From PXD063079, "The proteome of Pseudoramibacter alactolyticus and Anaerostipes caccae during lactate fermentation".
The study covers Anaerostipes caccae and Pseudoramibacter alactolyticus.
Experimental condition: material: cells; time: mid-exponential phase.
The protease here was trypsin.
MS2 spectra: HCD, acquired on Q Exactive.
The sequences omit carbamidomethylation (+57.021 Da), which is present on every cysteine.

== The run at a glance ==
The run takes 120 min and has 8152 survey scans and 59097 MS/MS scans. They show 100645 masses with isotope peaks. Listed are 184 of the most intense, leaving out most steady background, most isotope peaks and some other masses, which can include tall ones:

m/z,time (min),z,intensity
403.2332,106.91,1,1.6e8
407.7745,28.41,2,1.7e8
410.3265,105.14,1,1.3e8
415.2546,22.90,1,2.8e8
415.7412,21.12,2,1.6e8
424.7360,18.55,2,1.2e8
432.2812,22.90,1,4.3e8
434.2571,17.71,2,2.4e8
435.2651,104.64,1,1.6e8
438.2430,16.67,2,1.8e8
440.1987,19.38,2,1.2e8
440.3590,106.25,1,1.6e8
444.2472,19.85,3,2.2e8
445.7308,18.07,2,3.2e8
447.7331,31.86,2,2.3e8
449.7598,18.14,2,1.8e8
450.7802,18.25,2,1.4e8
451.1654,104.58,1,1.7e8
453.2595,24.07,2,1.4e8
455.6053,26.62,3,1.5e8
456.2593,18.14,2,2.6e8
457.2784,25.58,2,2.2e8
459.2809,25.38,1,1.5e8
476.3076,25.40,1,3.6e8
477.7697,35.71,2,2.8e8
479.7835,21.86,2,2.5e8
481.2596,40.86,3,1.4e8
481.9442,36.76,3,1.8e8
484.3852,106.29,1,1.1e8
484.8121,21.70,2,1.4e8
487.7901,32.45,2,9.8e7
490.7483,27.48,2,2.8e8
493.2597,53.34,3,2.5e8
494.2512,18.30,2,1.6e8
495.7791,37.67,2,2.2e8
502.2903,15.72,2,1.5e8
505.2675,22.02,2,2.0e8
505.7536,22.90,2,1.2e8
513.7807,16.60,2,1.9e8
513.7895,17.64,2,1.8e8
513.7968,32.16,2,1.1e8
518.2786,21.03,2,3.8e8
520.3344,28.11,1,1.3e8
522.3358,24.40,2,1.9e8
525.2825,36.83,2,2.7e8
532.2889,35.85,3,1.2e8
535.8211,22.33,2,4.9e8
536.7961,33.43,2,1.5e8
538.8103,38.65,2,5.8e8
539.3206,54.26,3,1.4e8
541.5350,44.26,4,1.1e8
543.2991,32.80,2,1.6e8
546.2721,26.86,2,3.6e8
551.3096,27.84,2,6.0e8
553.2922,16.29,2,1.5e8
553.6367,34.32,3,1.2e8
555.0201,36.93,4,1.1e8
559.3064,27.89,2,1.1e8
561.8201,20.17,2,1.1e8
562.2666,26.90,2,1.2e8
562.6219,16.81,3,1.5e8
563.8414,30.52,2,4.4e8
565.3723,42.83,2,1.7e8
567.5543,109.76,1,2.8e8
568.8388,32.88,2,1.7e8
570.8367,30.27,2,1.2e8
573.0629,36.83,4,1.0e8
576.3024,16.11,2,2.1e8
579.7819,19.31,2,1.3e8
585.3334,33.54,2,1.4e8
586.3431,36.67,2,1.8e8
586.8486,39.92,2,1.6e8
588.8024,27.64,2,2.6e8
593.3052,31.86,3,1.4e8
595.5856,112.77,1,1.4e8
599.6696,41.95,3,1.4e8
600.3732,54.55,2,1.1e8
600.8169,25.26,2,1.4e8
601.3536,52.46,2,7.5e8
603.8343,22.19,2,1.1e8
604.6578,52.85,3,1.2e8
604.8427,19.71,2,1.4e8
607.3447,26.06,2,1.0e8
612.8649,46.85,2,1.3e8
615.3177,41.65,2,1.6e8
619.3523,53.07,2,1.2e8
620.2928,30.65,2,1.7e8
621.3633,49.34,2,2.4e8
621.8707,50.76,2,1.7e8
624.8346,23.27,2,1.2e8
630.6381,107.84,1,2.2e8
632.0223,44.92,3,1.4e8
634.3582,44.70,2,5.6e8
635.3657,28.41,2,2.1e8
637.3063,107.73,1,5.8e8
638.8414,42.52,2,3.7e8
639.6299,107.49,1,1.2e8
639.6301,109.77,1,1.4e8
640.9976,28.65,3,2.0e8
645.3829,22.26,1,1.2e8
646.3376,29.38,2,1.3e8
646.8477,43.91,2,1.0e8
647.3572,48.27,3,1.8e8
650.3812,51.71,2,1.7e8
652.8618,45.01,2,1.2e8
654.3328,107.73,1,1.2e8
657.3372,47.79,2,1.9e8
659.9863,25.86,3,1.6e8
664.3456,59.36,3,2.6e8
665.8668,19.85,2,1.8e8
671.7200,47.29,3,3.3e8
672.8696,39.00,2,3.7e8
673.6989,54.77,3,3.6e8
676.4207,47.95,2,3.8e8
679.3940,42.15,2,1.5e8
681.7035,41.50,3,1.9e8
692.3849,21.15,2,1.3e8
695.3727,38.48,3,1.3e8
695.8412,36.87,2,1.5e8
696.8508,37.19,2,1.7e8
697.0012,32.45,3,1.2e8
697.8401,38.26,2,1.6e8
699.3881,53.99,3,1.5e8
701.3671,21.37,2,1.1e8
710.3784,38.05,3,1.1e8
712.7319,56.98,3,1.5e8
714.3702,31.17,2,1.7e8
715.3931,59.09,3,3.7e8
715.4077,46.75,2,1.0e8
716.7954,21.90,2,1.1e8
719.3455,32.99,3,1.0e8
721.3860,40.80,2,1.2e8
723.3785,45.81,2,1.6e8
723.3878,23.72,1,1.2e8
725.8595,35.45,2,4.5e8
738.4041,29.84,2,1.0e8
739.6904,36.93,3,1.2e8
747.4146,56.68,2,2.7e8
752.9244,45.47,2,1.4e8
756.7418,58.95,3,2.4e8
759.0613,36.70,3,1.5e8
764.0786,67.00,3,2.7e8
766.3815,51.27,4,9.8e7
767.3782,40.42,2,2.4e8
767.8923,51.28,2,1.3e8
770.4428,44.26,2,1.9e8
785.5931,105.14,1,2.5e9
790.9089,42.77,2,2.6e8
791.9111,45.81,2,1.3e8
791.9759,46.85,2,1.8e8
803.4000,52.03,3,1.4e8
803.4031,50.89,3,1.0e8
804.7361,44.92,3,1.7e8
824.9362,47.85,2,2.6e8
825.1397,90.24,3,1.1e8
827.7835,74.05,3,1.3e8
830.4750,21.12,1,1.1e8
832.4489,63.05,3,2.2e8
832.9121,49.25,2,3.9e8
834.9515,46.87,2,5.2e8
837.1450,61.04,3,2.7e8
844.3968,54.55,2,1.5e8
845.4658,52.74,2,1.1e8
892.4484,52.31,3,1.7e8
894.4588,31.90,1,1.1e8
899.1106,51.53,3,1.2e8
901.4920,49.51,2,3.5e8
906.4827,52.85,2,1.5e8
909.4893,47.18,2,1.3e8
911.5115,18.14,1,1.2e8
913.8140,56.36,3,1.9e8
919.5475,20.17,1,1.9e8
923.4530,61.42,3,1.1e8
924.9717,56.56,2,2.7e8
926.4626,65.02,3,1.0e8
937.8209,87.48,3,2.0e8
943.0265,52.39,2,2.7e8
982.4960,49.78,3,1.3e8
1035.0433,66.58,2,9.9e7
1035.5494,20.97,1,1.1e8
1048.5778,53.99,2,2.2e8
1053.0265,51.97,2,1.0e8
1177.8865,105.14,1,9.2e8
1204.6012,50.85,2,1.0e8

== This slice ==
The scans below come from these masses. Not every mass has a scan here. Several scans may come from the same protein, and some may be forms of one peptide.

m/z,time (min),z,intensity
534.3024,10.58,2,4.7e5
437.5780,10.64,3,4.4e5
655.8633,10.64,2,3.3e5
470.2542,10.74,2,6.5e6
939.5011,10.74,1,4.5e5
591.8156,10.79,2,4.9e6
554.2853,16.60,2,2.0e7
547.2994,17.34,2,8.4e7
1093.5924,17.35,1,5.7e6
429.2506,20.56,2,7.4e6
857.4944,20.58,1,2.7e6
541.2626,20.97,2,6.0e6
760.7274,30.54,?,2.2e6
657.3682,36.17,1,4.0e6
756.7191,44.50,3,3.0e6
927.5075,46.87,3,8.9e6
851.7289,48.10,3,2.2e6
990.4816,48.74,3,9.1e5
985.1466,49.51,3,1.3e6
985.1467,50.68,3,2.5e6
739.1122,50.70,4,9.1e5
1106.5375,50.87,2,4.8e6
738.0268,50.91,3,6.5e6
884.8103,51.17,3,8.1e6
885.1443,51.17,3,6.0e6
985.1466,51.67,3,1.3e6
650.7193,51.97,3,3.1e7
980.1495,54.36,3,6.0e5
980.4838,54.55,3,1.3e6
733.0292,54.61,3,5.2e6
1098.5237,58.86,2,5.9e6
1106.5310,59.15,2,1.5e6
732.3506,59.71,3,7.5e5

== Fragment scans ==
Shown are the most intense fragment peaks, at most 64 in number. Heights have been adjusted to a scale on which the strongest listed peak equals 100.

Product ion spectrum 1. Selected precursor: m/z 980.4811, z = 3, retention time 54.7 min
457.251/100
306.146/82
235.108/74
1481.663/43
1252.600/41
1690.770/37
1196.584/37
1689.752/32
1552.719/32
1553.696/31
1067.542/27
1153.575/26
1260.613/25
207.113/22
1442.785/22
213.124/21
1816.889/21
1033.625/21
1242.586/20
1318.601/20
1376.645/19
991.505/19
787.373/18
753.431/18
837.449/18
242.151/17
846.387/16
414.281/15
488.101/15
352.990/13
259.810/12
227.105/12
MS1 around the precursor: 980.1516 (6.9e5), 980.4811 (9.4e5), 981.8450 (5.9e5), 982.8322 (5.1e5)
Labelled peaks: 207.113: a2 | 235.108: b2 | 242.151: int(IQ) | 306.146: b3 | 457.251: y4 | 1260.613: b24-H2O++ | 1318.601: y12 | 1481.663: y13 | 1552.719: y14 | 1689.752: y15
ID: YAAIQSGIMLTVHAYTGDQMTLDGPQR selected as M+2 (favoured); or YAAIQ[Deamidated]SGIMLTVHAYTGDQMTLDGPQR selected as M+1 (outside chance)
Either deamidation, or the instrument picked a heavier isotope.
From: Glyceraldehyde-3-phosphate dehydrogenase (gap, B0MGD3, Anaerostipes caccae)

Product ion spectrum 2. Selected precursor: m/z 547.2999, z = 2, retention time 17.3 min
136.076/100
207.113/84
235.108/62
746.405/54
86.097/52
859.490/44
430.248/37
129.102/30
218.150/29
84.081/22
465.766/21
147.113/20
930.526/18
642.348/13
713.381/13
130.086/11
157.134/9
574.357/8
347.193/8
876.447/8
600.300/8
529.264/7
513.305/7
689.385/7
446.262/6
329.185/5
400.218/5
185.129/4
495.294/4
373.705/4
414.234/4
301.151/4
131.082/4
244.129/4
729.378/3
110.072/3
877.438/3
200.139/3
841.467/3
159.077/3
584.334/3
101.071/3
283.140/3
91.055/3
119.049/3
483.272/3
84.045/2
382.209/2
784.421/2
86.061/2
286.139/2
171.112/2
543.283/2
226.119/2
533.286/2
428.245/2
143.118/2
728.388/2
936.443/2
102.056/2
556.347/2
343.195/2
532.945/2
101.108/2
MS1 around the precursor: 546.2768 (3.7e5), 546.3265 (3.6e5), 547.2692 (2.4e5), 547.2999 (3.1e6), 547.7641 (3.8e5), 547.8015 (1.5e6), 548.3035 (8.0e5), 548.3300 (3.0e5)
Labelled peaks: 84.045: immonium E-H2O | 84.081: immonium K-NH3 | 86.097: immonium L/I | 101.108: immonium K | 102.056: immonium E | 129.102: y1-H2O | 130.086: y1-NH3 | 136.076: immonium Y | 143.118: int(LG-CO) | 147.113: y1 | 157.134: int(AL-CO) | 171.112: int(LG) | 185.129: int(AL) | 200.139: y2-H2O | 207.113: a2 | 218.150: y2 | 235.108: b2 | 244.129: int(DK) | 286.139: int(LGD) | 301.151: int(GDK) | 329.185: y3-H2O | 343.195: int(DKV) | 347.193: y3 | 373.705: y7++ | 400.218: int(GDKV) | 414.234: int(LGDK) | 430.248: y8++ | 446.262: y4 | 465.766: y9++ | 556.347: y5-H2O | 574.357: y5 | 689.385: y6 | 728.388: y7-H2O | 729.378: y7-NH3 | 746.405: y7 | 859.490: y8 | 876.447: b8 | 930.526: y9
ID: YALGDKVEAK (secure)
From: Glyceraldehyde-3-phosphate dehydrogenase (gap, B0MGD3, Anaerostipes caccae)

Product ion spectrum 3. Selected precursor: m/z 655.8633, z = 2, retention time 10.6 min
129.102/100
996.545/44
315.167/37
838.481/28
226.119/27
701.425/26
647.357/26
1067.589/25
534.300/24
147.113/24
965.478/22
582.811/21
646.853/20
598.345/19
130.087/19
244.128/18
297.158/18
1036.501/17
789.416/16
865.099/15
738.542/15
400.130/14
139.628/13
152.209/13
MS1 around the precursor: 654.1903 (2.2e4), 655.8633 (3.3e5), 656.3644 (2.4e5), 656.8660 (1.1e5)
Labelled peaks: 129.102: y1-H2O | 130.087: y1-NH3 | 147.113: y1 | 226.119: b2-H2O | 244.128: b2 | 297.158: b3-H2O | 315.167: b3 | 534.300: y11++ | 582.811: b12++ | 598.345: y12++ | 646.853: parent-H2O++ | 647.357: parent-NH3++ | 701.425: y7 | 838.481: y8 | 965.478: b10 | 996.545: y10 | 1036.501: b11 | 1067.589: y11
ID: DKASAHVQAGAKK (secure)
From: Glyceraldehyde-3-phosphate dehydrogenase (gap, B0MGD3, Anaerostipes caccae)

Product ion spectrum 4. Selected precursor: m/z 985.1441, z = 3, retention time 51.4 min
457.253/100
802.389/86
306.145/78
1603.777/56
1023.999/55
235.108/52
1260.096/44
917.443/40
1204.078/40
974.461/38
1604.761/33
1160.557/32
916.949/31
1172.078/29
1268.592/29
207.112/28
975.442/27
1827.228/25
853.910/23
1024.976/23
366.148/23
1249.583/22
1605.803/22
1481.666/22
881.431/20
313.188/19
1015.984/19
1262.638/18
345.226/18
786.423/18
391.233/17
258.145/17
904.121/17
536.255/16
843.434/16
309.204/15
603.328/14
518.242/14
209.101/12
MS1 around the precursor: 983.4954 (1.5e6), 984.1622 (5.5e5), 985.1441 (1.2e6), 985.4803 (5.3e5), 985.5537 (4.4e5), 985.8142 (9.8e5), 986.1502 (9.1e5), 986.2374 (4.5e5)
Labelled peaks: 207.112: a2 | 235.108: b2 | 258.145: int(SGI) | 306.145: b3 | 313.188: int(AIQ) | 457.253: y4 | 786.423: y7 | 917.443: y8 | 1160.557: y10 | 1172.078: y22-CH4SO++ | 1204.078: y22++ | 1268.592: b24-H2O++ | 1481.666: y13
ID: YAAIQSGIM[Oxidation]LTVHAYTGDQMTLDGPQR (probable); or YAAIQSGIMLTVHAYTGDQM[Oxidation]TLDGPQR (outside chance)
The fragments leave the site open.
From: Glyceraldehyde-3-phosphate dehydrogenase (gap, B0MGD3, Anaerostipes caccae)

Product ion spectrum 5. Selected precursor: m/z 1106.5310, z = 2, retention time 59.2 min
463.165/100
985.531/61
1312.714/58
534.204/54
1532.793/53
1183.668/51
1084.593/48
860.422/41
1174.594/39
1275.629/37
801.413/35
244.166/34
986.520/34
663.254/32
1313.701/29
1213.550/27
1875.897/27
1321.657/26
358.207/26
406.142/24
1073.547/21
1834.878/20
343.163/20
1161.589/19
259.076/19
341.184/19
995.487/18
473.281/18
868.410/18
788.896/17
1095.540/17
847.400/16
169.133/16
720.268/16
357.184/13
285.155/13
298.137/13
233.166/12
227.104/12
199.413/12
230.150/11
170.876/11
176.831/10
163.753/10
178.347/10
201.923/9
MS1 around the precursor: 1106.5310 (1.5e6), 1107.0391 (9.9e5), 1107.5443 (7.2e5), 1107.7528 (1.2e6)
Labelled peaks: 244.166: y2 | 259.076: b2-NH3 | 341.184: y3-NH3 | 343.163: int(IND) | 358.207: y3 | 406.142: b3-NH3 | 463.165: b4-NH3 | 534.204: b5-NH3 | 663.254: b6-NH3 | 720.268: b7-NH3 | 801.413: y7 | 985.531: y9 | 1084.593: y10 | 1183.668: y11 | 1312.714: y12 | 1532.793: y14
ID: QM[Oxidation]FGAEGYEVVAINDLTNPK (probable)
From: Glyceraldehyde-3-phosphate dehydrogenase (gap, B0MGD3, Anaerostipes caccae)

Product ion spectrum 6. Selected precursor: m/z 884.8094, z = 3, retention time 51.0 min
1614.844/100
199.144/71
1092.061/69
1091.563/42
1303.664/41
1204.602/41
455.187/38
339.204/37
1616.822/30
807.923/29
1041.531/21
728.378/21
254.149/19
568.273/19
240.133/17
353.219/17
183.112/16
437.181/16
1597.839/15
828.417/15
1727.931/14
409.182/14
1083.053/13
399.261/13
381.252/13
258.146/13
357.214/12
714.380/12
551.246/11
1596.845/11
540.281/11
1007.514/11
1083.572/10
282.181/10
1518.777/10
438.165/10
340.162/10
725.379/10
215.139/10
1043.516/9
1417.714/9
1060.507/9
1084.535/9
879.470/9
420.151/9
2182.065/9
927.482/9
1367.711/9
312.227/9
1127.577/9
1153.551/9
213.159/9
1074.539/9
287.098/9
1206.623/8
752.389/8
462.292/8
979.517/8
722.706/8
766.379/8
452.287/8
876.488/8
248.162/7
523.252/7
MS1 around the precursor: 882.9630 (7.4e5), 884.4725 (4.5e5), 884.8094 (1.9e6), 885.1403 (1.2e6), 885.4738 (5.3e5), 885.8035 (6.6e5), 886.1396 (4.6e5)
Labelled peaks: 199.144: b2 | 213.159: int(VI) | 215.139: int(TI) | 240.133: int(APA) | 248.162: y2 | 287.098: int(GND) | 312.227: b3 | 340.162: int(PAGN) | 381.252: b4-H2O | 399.261: b4 | 452.287: b5-H2O | 455.187: int(PAGND) | 462.292: y4 | 568.273: int(PAGNDL) | 714.380: y6 | 807.923: y14++ | 828.417: y7 | 927.482: y8 | 1007.514: y18++ | 1041.531: y9 | 1083.053: y20-NH3++ | 1091.563: y20++ | 1092.061: y20++ isotope | 1204.602: y10 | 1303.664: y11 | 1596.845: y14-H2O | 1597.839: y14-NH3 | 1614.844: y14 | 1727.931: y15
ID: VVISAPAGNDLPTIVYNVNHDTLTK selected as M+1 (secure)
From: Glyceraldehyde-3-phosphate dehydrogenase (gap, B0MGD3, Anaerostipes caccae)

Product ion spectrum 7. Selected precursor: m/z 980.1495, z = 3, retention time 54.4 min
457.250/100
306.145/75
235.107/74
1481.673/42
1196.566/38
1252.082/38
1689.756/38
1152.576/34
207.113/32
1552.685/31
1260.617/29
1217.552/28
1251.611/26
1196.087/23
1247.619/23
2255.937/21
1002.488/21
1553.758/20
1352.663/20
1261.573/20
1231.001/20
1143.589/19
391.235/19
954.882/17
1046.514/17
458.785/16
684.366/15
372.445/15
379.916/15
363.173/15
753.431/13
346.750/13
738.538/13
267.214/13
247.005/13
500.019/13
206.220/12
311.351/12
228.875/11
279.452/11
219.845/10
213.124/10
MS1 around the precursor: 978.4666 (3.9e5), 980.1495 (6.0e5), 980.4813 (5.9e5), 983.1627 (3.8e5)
Labelled peaks: 207.113: a2 | 235.107: b2 | 306.145: b3 | 457.250: y4 | 684.366: b13-H2O++ | 1002.488: b19-NH3++ | 1152.576: y21++ | 1196.087: y22++ | 1217.552: y11 | 1251.611: y23-NH3++ | 1260.617: b24-H2O++ | 1481.673: y13 | 1552.685: y14 | 1689.756: y15
ID: YAAIQSGIMLTVHAYTGDQMTLDGPQR selected as M+1 (probable)
From: Glyceraldehyde-3-phosphate dehydrogenase (gap, B0MGD3, Anaerostipes caccae)

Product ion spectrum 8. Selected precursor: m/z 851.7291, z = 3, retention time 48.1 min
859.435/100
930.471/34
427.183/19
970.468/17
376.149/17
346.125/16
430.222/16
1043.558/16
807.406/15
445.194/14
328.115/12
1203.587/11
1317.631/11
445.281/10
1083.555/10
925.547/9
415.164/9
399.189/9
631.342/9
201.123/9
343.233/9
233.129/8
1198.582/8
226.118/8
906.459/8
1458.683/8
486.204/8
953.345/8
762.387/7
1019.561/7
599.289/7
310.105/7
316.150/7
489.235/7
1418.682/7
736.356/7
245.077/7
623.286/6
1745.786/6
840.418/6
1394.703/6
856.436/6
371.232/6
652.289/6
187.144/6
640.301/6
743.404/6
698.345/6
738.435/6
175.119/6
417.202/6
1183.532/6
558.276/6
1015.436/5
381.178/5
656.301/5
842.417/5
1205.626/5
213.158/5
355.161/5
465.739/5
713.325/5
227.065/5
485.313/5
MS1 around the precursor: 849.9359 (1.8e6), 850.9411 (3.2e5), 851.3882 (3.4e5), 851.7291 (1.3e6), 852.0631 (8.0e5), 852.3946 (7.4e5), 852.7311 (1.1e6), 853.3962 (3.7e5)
Labelled peaks: 201.123: int(TV) | 213.158: int(VI) | 227.065: b2-H2O | 245.077: b2 | 316.150: int(DTV) | 328.115: b3-H2O | 346.125: b3 | 371.232: int(VISA) | 415.164: int(PMAD) | 417.202: a4 | 427.183: b4-H2O | 430.222: y8++ | 445.194: b4 | 445.281: y4 | 465.739: y9++ | 486.204: int(PMADA) | 558.276: b5 | 599.289: int(PMADAL) | 631.342: y6 | 698.345: b7-H2O | 762.387: y7 | 842.417: y8-NH3 | 859.435: y8 | 930.471: y9 | 1043.558: y10 | 1203.587: y11 | 1317.631: y12 | 1418.682: y13
ID: EDTVISAASCTTNCLAPMADALNK (secure)
From: Glyceraldehyde-3-phosphate dehydrogenase (gap, B0MGD3, Anaerostipes caccae)
Likely also present: MNPYDLYALETAM[Oxidation]R, charge 2, m/z 852.40; its peaks: 175.119: y1 | 623.286: y5 | 807.406: y7 | 970.468: y8 | 1083.555: y9 | 1198.582: y10

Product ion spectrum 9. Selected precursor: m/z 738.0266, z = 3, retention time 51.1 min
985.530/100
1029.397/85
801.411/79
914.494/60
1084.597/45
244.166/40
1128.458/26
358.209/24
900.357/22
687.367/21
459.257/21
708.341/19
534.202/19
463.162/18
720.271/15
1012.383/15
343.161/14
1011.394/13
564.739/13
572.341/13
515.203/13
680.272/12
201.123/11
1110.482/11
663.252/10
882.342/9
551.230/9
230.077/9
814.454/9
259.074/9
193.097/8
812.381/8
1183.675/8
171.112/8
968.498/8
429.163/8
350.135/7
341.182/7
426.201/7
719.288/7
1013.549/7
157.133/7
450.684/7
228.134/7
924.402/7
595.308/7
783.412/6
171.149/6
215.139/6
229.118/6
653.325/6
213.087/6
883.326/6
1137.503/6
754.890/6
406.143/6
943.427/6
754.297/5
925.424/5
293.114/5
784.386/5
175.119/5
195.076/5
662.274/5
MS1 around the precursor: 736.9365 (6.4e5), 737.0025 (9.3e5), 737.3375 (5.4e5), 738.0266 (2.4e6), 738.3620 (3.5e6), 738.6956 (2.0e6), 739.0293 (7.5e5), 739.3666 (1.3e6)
The same neutral mass as scan 5, at another charge, but 8 min earlier. The peaks in common include scan 5's y2, y3, y7, y9, y10 and y11.
Labelled peaks: 171.112: int(VA) | 201.123: int(EV-CO) | 215.139: int(LT) | 228.134: int(IN) | 229.118: int(EV) | 230.077: int(ND) | 244.166: y2 | 259.074: b2-NH3 | 293.114: int(YE) | 341.182: y3-NH3 | 343.161: int(IND) | 350.135: int(EGY) | 358.209: y3 | 406.143: b3-NH3 | 459.257: y4 | 463.162: b4-NH3 | 534.202: b5-NH3 | 551.230: b5 | 572.341: y5 | 680.272: b6 | 687.367: y6 | 719.288: b7-H2O | 720.271: b7-NH3 | 784.386: y7-NH3 | 801.411: y7 | 882.342: b8-H2O | 883.326: b8-NH3 | 900.357: b8 | 914.494: y8 | 968.498: y9-NH3 | 985.530: y9 | 1011.394: b9-H2O | 1029.397: b9 | 1084.597: y10 | 1128.458: b10 | 1183.675: y11
ID: QM[Oxidation]FGAEGYEVVAINDLTNPK (secure)
From: Glyceraldehyde-3-phosphate dehydrogenase (gap, B0MGD3, Anaerostipes caccae)

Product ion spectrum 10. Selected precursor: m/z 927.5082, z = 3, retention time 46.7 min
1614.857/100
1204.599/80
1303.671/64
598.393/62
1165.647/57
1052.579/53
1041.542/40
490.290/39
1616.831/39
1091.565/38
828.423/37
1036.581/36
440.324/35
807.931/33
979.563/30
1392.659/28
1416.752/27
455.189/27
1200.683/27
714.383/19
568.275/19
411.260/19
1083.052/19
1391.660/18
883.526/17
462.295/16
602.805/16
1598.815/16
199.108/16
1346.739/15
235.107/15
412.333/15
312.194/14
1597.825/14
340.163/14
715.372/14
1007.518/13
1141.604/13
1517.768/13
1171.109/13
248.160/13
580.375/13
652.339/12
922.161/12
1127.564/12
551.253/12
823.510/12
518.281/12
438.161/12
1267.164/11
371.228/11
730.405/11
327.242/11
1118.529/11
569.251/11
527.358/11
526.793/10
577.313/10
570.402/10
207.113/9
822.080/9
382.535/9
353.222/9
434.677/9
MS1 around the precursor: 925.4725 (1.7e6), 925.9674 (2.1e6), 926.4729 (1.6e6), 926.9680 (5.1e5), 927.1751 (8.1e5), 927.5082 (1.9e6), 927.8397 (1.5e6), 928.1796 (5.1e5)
Labelled peaks: 199.108: int(PT) | 248.160: y2 | 312.194: int(LPT) | 327.242: b3 | 340.163: int(PAGN) | 371.228: int(VISA) | 411.260: int(PTIV) | 412.333: a4 | 440.324: b4 | 455.189: int(PAGND) | 462.295: y4 | 518.281: b11-NH3++ | 526.793: b11++ | 527.358: b5 | 568.275: int(PAGNDL) | 570.402: a6 | 598.393: b6 | 602.805: y10++ | 652.339: y11++ | 714.383: y6 | 807.931: y14++ | 823.510: b9 | 828.423: y7 | 1007.518: y18++ | 1041.542: y9 | 1052.579: b11 | 1083.052: y20-NH3++ | 1091.565: y20++ | 1204.599: y10 | 1303.671: y11 | 1346.739: b14-NH3 | 1416.752: y12 | 1597.825: y14-NH3 | 1614.857: y14
ID: KVVISAPAGNDLPTIVYNVNHDTLTK selected as M+1 (secure)
From: Glyceraldehyde-3-phosphate dehydrogenase (gap, B0MGD3, Anaerostipes caccae)

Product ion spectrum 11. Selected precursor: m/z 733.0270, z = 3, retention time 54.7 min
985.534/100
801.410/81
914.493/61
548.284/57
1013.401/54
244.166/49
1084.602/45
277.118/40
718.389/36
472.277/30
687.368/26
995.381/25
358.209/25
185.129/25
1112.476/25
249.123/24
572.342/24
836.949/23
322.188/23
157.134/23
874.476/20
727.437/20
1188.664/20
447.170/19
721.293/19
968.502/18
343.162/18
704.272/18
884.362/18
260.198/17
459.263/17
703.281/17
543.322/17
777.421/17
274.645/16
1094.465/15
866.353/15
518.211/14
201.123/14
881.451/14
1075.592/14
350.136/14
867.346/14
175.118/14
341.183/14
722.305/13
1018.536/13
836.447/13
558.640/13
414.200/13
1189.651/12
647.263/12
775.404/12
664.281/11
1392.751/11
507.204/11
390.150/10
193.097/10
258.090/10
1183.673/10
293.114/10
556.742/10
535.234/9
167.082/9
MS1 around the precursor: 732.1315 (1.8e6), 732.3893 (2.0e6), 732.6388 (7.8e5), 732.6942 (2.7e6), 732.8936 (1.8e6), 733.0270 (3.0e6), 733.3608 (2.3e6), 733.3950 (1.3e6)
Labelled peaks: 157.134: int(AI-CO) | 185.129: int(AI) | 244.166: y2 | 293.114: int(YE) | 341.183: y3-NH3 | 343.162: int(IND) | 350.136: int(EGY) | 358.209: y3 | 390.150: b3-NH3 | 414.200: int(AIND) | 447.170: b4-NH3 | 459.263: y4 | 518.211: b5-NH3 | 535.234: b5 | 572.342: y5 | 664.281: b6 | 687.368: y6 | 703.281: b7-H2O | 704.272: b7-NH3 | 721.293: b7 | 801.410: y7 | 866.353: b8-H2O | 867.346: b8-NH3 | 884.362: b8 | 914.493: y8 | 968.502: y9-NH3 | 985.534: y9 | 995.381: b9-H2O | 1013.401: b9 | 1084.602: y10 | 1094.465: b10-H2O | 1112.476: b10 | 1183.673: y11
ID: QMFGAEGYEVVAINDLTNPK selected as M+1 (secure)
From: Glyceraldehyde-3-phosphate dehydrogenase (gap, B0MGD3, Anaerostipes caccae)

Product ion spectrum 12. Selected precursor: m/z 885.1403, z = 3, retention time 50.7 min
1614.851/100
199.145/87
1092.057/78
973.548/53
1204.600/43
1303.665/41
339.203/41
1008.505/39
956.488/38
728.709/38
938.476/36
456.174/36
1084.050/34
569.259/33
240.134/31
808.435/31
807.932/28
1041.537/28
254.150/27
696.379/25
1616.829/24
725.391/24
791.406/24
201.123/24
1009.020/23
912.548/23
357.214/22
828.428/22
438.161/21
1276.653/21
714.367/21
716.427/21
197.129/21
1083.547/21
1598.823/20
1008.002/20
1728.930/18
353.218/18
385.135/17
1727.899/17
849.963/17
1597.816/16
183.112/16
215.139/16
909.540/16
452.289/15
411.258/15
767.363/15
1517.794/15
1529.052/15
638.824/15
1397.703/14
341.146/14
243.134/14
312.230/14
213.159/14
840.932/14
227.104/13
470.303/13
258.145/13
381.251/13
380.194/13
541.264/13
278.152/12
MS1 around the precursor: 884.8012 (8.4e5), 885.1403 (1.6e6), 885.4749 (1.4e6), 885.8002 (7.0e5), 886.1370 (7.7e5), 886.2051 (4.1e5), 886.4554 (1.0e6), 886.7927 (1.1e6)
Labelled peaks: 199.145: b2 | 240.134: int(APA) | 312.230: b3 | 341.146: int(PAGN[Deamidated]) | 381.251: b4-H2O | 411.258: int(PTIV) | 452.289: b5-H2O | 456.174: int(PAGN[Deamidated]D) | 470.303: b5 | 569.259: int(PAGN[Deamidated]DL) | 696.379: y6-H2O | 714.367: y6 | 807.932: y14++ | 808.435: y14++ isotope | 828.428: y7 | 1008.002: y18++ | 1008.505: y18++ isotope | 1041.537: y9 | 1083.547: y20-NH3++ | 1084.050: y20-NH3++ isotope | 1092.057: y20++ | 1204.600: y10 | 1303.665: y11 | 1517.794: y13 | 1597.816: y14-NH3 | 1598.823: y14-NH3 isotope | 1614.851: y14
ID: VVISAPAGN[Deamidated]DLPTIVYNVNHDTLTK selected as M+1 (probable)
From: Glyceraldehyde-3-phosphate dehydrogenase (gap, B0MGD3, Anaerostipes caccae)

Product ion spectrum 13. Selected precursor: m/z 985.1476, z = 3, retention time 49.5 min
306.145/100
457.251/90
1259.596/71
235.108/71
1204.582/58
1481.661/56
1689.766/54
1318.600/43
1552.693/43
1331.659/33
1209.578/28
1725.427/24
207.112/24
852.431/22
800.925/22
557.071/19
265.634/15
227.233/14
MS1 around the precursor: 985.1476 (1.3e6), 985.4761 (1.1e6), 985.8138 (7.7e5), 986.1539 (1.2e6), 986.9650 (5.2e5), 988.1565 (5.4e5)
Same precursor as scan 4, but 2 min earlier. The peaks in common include that scan's b2, b3, y4 and y13.
Labelled peaks: 207.112: a2 | 235.108: b2 | 306.145: b3 | 457.251: y4 | 1259.596: y23-NH3++ | 1318.600: y12 | 1481.661: y13 | 1552.693: y14 | 1689.766: y15
ID: YAAIQSGIM[Oxidation]LTVHAYTGDQMTLDGPQR (probable)
From: Glyceraldehyde-3-phosphate dehydrogenase (gap, B0MGD3, Anaerostipes caccae)

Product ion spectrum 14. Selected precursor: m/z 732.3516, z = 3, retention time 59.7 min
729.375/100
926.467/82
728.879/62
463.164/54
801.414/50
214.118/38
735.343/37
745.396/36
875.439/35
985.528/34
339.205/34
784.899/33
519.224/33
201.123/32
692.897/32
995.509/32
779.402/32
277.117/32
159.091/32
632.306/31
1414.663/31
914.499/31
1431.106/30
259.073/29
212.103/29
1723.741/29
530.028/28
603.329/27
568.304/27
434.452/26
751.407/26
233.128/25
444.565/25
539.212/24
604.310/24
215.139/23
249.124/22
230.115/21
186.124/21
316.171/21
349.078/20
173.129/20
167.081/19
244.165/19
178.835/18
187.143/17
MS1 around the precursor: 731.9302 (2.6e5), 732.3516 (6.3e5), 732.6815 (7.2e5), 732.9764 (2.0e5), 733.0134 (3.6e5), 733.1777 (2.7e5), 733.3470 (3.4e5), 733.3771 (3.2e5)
Against scan 5, the neutral mass is about 17.01 Da lighter. Recurring here: that scan's y2, y7 and y9.
Labelled peaks: 244.165: y2 | 259.073: b2 | 463.164: b4 | 729.375: y13-H2O++ | 801.414: y7 | 914.499: y8 | 985.528: y9
ID: [Gln->pyro-Glu]-QM[Oxidation]FGAEGYEVVAINDLTNPK (probable)
From: Glyceraldehyde-3-phosphate dehydrogenase (gap, B0MGD3, Anaerostipes caccae)

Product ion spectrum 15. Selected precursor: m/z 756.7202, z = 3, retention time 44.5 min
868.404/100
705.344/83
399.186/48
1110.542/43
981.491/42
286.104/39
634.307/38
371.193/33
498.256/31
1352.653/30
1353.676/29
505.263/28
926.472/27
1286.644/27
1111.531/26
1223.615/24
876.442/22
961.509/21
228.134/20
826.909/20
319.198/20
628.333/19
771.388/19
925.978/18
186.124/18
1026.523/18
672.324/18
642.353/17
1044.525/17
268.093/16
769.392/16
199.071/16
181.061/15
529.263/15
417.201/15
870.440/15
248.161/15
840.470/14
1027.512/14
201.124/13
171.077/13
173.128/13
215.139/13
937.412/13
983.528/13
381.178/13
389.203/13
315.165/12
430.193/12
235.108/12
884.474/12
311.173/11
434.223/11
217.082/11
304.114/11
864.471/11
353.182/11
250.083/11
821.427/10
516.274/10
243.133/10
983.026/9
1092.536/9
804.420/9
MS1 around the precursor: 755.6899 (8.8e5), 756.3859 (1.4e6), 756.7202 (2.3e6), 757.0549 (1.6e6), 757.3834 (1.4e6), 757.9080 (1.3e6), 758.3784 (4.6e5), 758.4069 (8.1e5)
Labelled peaks: 173.128: int(SI-CO) | 186.124: int(GK) | 199.071: b2-H2O | 201.124: int(SI) | 215.139: int(EI-CO) | 217.082: b2 | 235.108: int(YA) | 243.133: int(EI) | 248.161: y2 | 286.104: b3-H2O | 304.114: b3 | 315.165: int(GKE) | 319.198: y3 | 371.193: int(VVDG) | 389.203: a4 | 399.186: b4-H2O | 417.201: b4 | 430.193: int(DGKE) | 434.223: y4 | 498.256: b5-H2O | 505.263: y5 | 516.274: b5 | 634.307: y6 | 705.344: y7 | 769.392: y14++ | 826.909: y15++ | 868.404: y8 | 876.442: y16++ | 925.978: y17++ | 926.472: y17++ isotope | 981.491: y9 | 1026.523: b10-H2O | 1044.525: b10 | 1092.536: y10-H2O | 1110.542: y10 | 1223.615: y11 | 1286.644: b12 | 1352.653: y12
ID: ESSIVVDGKEIEIYAEADATK selected as M+1 (secure)
From: Glyceraldehyde-3-phosphate dehydrogenase (gap, B0MGD3, Anaerostipes caccae)

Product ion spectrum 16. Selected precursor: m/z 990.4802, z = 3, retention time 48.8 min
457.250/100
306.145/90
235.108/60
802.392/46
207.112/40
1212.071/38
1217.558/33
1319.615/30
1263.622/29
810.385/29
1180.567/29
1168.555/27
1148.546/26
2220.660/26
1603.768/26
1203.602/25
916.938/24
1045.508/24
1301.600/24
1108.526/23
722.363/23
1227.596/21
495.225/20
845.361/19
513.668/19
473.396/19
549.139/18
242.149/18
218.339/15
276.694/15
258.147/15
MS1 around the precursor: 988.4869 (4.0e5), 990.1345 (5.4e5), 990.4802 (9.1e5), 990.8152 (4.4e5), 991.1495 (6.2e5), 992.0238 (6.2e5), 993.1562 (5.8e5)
Labelled peaks: 207.112: a2 | 235.108: b2 | 242.149: int(IQ) | 258.147: int(SGI) | 306.145: b3 | 457.250: y4 | 1168.555: y21++ | 1212.071: y22++
ID: YAAIQSGIM[Oxidation]LTVHAYTGDQM[Oxidation]TLDGPQR (uncertain); or YAAIQSGIM[Oxidation]LTVH[Oxidation]AYTGDQMTLDGPQR (outside chance)
The fragments leave the site open.
From: Glyceraldehyde-3-phosphate dehydrogenase (gap, B0MGD3, Anaerostipes caccae), if the peptide is right

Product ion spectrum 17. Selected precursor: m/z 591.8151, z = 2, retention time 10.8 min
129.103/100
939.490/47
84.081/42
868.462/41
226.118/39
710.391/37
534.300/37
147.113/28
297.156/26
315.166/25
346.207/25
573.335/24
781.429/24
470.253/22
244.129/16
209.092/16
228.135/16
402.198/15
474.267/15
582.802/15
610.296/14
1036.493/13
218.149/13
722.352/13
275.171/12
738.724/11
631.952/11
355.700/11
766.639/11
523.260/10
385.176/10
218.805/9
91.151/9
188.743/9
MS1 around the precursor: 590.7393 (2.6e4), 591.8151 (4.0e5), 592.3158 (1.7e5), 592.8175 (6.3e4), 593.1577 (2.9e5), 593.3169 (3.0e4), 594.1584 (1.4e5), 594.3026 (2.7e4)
Compared with scan 3, this peptide measures about 128.10 Da lighter. Recurring here: scan 3's b2, b3 and y1. Moved by the same mass, divided by the ion's charge: scan 3's y7 to 573.335 (y6 here), y8 to 710.391 (y7 here), y10 to 868.462 (y9 here), y11 to 939.490 (y10 here), y11++ to 470.253 (y10++ here).
Labelled peaks: 84.081: immonium K-NH3 | 129.103: y1-H2O | 147.113: y1 | 218.149: y2 | 226.118: b2-H2O | 228.135: int(VQ) | 244.129: b2 | 275.171: y3 | 297.156: b3-H2O | 315.166: b3 | 346.207: y4 | 355.700: y7++ | 385.176: b4-NH3 | 402.198: b4 | 470.253: y10++ | 474.267: y5 | 534.300: y11++ | 573.335: y6 | 582.802: parent-H2O++ | 610.296: b6 | 710.391: y7 | 781.429: y8 | 868.462: y9 | 939.490: y10
ID: DKASAHVQAGAK (secure)
From: Glyceraldehyde-3-phosphate dehydrogenase (gap, B0MGD3, Anaerostipes caccae)

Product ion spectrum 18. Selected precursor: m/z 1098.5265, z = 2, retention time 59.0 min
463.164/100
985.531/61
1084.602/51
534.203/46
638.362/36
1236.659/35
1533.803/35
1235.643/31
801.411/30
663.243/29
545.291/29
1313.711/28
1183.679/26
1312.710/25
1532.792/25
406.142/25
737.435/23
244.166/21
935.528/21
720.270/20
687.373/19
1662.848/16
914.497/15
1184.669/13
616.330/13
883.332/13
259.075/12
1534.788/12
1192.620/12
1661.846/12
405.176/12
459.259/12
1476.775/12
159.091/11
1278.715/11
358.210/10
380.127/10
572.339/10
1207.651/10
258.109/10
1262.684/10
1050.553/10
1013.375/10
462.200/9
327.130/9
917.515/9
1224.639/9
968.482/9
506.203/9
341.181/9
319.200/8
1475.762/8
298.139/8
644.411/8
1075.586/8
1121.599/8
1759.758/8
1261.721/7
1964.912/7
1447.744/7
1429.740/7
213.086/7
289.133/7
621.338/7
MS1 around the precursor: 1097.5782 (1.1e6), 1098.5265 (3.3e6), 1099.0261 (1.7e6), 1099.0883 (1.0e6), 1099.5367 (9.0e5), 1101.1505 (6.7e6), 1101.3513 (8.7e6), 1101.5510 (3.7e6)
Compared with scan 5, this peptide measures about 16.01 Da lighter. The peaks in common include scan 5's y2, y3, y7, y9, y10, y11, y12 and y14.
Labelled peaks: 244.166: y2 | 258.109: int(GAE) | 341.181: y3-NH3 | 358.210: y3 | 405.176: int(FGAE) | 459.259: y4 | 572.339: y5 | 687.373: y6 | 801.411: y7 | 914.497: y8 | 985.531: y9 | 1084.602: y10 | 1183.679: y11 | 1312.710: y12 | 1313.711: y12 isotope | 1475.762: y13 | 1476.775: y13 isotope | 1532.792: y14 | 1533.803: y14 isotope | 1661.846: y15 | 1662.848: y15 isotope
ID: QMFGAEGYEVVAINDLTNPK (probable)
From: Glyceraldehyde-3-phosphate dehydrogenase (gap, B0MGD3, Anaerostipes caccae)

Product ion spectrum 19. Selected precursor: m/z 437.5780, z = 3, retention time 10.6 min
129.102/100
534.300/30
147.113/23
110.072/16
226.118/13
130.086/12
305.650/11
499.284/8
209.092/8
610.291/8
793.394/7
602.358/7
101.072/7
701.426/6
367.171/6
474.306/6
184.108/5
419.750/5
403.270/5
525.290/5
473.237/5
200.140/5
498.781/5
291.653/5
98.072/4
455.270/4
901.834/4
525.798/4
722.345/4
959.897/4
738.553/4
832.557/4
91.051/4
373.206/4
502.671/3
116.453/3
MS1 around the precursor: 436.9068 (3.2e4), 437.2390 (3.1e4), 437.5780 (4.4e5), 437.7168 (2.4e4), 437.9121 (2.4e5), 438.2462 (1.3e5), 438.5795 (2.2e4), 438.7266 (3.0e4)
The same neutral mass as scan 3, at another charge and at about the same time. The peaks in common include scan 3's y1, y7 and y11++.
Labelled peaks: 101.072: immonium Q | 110.072: immonium H | 129.102: y1-H2O | 130.086: y1-NH3 | 147.113: y1 | 200.140: int(KA) | 226.118: b2-H2O | 305.650: b6++ | 367.171: int(ASAH) | 403.270: y4 | 419.750: y8++ | 455.270: y9++ | 473.237: b5 | 474.306: y5 | 498.781: y10++ | 525.290: y11-H2O++ | 525.798: y11-NH3++ | 534.300: y11++ | 602.358: y6 | 610.291: b6 | 701.426: y7
ID: DKASAHVQAGAKK (secure)
From: Glyceraldehyde-3-phosphate dehydrogenase (gap, B0MGD3, Anaerostipes caccae)

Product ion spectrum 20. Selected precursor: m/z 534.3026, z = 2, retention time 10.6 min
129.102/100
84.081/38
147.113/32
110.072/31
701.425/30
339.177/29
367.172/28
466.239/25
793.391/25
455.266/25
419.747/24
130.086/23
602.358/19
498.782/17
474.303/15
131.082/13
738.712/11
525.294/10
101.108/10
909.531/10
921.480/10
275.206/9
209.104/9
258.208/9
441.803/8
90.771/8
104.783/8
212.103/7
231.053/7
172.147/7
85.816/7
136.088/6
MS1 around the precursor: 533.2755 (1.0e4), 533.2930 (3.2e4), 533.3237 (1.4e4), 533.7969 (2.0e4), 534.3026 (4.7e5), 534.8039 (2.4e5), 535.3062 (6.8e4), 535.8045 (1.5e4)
Against scan 3, the neutral mass is about 243.12 Da lighter. Recurring here: scan 3's y1 and y7. Moved by the same mass: that scan's b11 to 793.391 (b9 here).
Labelled peaks: 84.081: immonium K-NH3 | 101.108: immonium K | 110.072: immonium H | 129.102: y1-H2O | 130.086: y1-NH3 | 131.082: a2 | 147.113: y1 | 209.104: int(AH) | 212.103: b3-H2O | 275.206: y2 | 339.177: a4 | 367.172: b4 | 419.747: y8++ | 455.266: y9++ | 466.239: b5 | 474.303: y5 | 498.782: y10++ | 525.294: parent-H2O++ | 602.358: y6 | 701.425: y7 | 793.391: b9 | 909.531: y9 | 921.480: b10
ID: ASAHVQAGAKK (secure)
From: Glyceraldehyde-3-phosphate dehydrogenase (gap, B0MGD3, Anaerostipes caccae)

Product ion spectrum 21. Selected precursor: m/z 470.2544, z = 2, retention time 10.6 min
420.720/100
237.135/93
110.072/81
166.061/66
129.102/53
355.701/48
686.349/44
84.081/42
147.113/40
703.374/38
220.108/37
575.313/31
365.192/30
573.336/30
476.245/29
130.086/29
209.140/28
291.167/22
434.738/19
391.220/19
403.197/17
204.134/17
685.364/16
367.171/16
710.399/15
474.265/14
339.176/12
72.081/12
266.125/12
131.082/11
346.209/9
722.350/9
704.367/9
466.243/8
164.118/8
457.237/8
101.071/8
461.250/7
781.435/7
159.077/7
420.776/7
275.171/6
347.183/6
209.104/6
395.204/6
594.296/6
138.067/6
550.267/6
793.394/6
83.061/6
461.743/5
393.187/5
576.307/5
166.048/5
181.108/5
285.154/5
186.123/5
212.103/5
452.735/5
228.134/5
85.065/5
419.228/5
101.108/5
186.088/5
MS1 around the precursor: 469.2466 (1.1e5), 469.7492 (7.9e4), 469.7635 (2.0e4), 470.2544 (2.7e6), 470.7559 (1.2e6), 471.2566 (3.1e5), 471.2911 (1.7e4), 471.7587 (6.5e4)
Against scan 20, the neutral mass is about 128.10 Da lighter. Recurring here: that scan's b4, b5, b9 and y1. Moved by the same mass, divided by the ion's charge: scan 20's y5 to 346.209 (y4 here), y6 to 474.265 (y5 here), y7 to 573.336 (y6 here), y8++ to 355.701 (y7++ here), y9 to 781.435 (y8 here).
Labelled peaks: 72.081: immonium V | 84.081: immonium K-NH3 | 101.071: immonium Q | 101.108: immonium K | 110.072: immonium H | 129.102: y1-H2O | 130.086: y1-NH3 | 131.082: a2 | 147.113: y1 | 159.077: b2 | 212.103: b3-H2O | 275.171: y3 | 339.176: a4 | 346.209: y4 | 347.183: y7-NH3++ | 355.701: y7++ | 367.171: b4 | 391.220: y8++ | 395.204: int(SAHV) | 434.738: y9++ | 457.237: y5-NH3 | 461.250: parent-H2O++ | 461.743: parent-NH3++ | 466.243: b5 | 474.265: y5 | 573.336: y6 | 594.296: b6 | 710.399: y7 | 722.350: b8 | 781.435: y8 | 793.394: b9
ID: ASAHVQAGAK (secure)
From: Glyceraldehyde-3-phosphate dehydrogenase (gap, B0MGD3, Anaerostipes caccae)
Likely also present: VHQVGQSGK, charge 2, m/z 470.25; its peaks: 204.134: y2 | 237.135: b2 | 291.167: y3 | 365.192: b3 | 419.228: y4 | 476.245: y5 | 575.313: y6 | 703.374: y7

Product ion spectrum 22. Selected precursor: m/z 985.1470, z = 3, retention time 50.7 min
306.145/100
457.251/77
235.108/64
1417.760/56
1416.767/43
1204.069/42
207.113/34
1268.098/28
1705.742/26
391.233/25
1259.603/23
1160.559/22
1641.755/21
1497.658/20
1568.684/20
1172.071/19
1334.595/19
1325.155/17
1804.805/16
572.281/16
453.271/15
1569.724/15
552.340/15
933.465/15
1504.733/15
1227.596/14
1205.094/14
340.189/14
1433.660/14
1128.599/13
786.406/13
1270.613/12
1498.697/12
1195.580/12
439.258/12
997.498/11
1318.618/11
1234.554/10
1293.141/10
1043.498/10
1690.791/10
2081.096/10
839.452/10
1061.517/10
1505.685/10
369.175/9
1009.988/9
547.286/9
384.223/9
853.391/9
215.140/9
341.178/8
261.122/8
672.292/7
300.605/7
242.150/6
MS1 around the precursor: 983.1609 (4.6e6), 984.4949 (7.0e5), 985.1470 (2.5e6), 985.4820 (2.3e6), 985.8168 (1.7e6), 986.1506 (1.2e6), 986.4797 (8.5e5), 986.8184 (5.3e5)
Same precursor as scan 13. A modification may sit on another residue here, which would move the fragments between the two sites. Recurring here: that scan's b2, b3 and y4.
Labelled peaks: 207.113: a2 | 215.140: int(LT) | 235.108: b2 | 242.150: int(IQ) | 306.145: b3 | 384.223: int(AAIQ) | 457.251: y4 | 547.286: b5 | 572.281: y5 | 786.406: y7 | 853.391: y15++ | 997.498: y9-CH4SO | 1009.988: y18++ | 1043.498: y9-H2O | 1061.517: y9 | 1160.559: y21++ | 1172.071: y22-CH4SO++ | 1204.069: y22++ | 1259.603: y23-NH3++ | 1268.098: y23++ | 1334.595: y12 | 1433.660: y13-CH4SO | 1497.658: y13 | 1568.684: y14 | 1641.755: y15-CH4SO | 1705.742: y15 | 1804.805: y16
ID: YAAIQSGIMLTVHAYTGDQM[Oxidation]TLDGPQR (secure)
From: Glyceraldehyde-3-phosphate dehydrogenase (gap, B0MGD3, Anaerostipes caccae)

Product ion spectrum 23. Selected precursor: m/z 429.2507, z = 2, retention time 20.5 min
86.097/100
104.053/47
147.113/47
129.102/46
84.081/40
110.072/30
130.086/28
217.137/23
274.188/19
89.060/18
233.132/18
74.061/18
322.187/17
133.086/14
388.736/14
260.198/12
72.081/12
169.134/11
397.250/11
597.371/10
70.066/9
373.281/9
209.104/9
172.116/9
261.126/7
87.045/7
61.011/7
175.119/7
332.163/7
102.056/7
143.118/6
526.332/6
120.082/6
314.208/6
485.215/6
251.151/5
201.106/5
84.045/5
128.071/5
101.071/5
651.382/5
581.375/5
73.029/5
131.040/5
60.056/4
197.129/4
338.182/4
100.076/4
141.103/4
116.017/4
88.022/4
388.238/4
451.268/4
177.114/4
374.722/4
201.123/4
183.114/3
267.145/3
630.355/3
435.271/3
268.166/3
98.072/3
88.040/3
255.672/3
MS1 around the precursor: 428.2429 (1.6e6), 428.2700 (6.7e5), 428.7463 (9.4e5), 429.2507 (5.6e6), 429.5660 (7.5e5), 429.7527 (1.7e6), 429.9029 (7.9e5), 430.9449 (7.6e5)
Labelled peaks: 84.081: immonium K-NH3 | 86.097: immonium L/I | 104.053: immonium M | 110.072: immonium H | 129.102: y1-H2O | 130.086: y1-NH3 | 147.113: y1 | 197.129: b2-CH4SO | 233.132: a2 | 260.198: y2 | 261.126: b2 | 267.145: int(H[Oxidation]L) | 268.166: b3-CH4SO | 332.163: b3 | 338.182: int(LAH[Oxidation]) | 373.281: y3 | 397.250: parent-CH4SO++ | 451.268: int(LAH[Oxidation]L) | 485.215: b4 | 526.332: y4 | 597.371: y5
ID: M[Oxidation]LAH[Oxidation]LLK (probable)
From: Glyceraldehyde-3-phosphate dehydrogenase (gap, B0MGD3, Anaerostipes caccae)

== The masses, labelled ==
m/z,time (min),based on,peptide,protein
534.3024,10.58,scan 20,ASAHVQAGAKK,gap
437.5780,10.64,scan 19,DKASAHVQAGAKK,gap
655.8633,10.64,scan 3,DKASAHVQAGAKK,gap
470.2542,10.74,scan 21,ASAHVQAGAK,gap
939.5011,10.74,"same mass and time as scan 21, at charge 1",ASAHVQAGAK,gap
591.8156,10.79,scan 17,DKASAHVQAGAK,gap
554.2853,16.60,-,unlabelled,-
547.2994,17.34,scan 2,YALGDKVEAK,gap
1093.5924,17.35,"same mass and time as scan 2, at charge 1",YALGDKVEAK,gap
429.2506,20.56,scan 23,M[Oxidation]LAH[Oxidation]LLK,gap
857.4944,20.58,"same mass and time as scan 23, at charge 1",M[Oxidation]LAH[Oxidation]LLK,gap
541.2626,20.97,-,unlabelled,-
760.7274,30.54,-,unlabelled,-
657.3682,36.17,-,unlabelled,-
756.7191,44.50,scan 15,ESSIVVDGKEIEIYAEADATK selected as M+1,gap
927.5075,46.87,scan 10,KVVISAPAGNDLPTIVYNVNHDTLTK selected as M+1,gap
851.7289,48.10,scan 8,EDTVISAASCTTNCLAPMADALNK,gap
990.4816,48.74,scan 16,YAAIQSGIM[Oxidation]LTVHAYTGDQM[Oxidation]TLDGPQR (only a guess),"gap, if the peptide is right"
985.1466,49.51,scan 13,YAAIQSGIM[Oxidation]LTVHAYTGDQMTLDGPQR,gap
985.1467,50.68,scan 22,YAAIQSGIMLTVHAYTGDQM[Oxidation]TLDGPQR,gap
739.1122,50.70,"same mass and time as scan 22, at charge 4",YAAIQSGIMLTVHAYTGDQM[Oxidation]TLDGPQR,gap
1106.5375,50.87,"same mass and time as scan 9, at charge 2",QM[Oxidation]FGAEGYEVVAINDLTNPK,gap
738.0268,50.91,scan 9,QM[Oxidation]FGAEGYEVVAINDLTNPK,gap
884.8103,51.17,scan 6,VVISAPAGNDLPTIVYNVNHDTLTK selected as M+1,gap
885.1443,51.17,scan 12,VVISAPAGN[Deamidated]DLPTIVYNVNHDTLTK selected as M+1,gap
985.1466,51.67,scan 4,YAAIQSGIM[Oxidation]LTVHAYTGDQMTLDGPQR (site uncertain),gap
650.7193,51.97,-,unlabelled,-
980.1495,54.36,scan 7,YAAIQSGIMLTVHAYTGDQMTLDGPQR selected as M+1,gap
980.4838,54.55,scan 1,YAAIQSGIMLTVHAYTGDQMTLDGPQR selected as M+2 (uncertain),gap
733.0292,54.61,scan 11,QMFGAEGYEVVAINDLTNPK selected as M+1,gap
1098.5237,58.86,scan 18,QMFGAEGYEVVAINDLTNPK,gap
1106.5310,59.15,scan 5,QM[Oxidation]FGAEGYEVVAINDLTNPK,gap
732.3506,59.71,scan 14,[Gln->pyro-Glu]-QM[Oxidation]FGAEGYEVVAINDLTNPK,gap

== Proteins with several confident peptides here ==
- Scans 1, 2, 3, 4, 5, 6, 7, 8, 9, 10, 11, 12, 13, 14, 15, 17, 18, 19, 20, 21, 22 and 23: 12 peptides of Glyceraldehyde-3-phosphate dehydrogenase (gap, B0MGD3, Anaerostipes caccae). These scans cover residues 36-62, 70-100 and 122-210 of its 354 residues. Scan 16 may belong here too.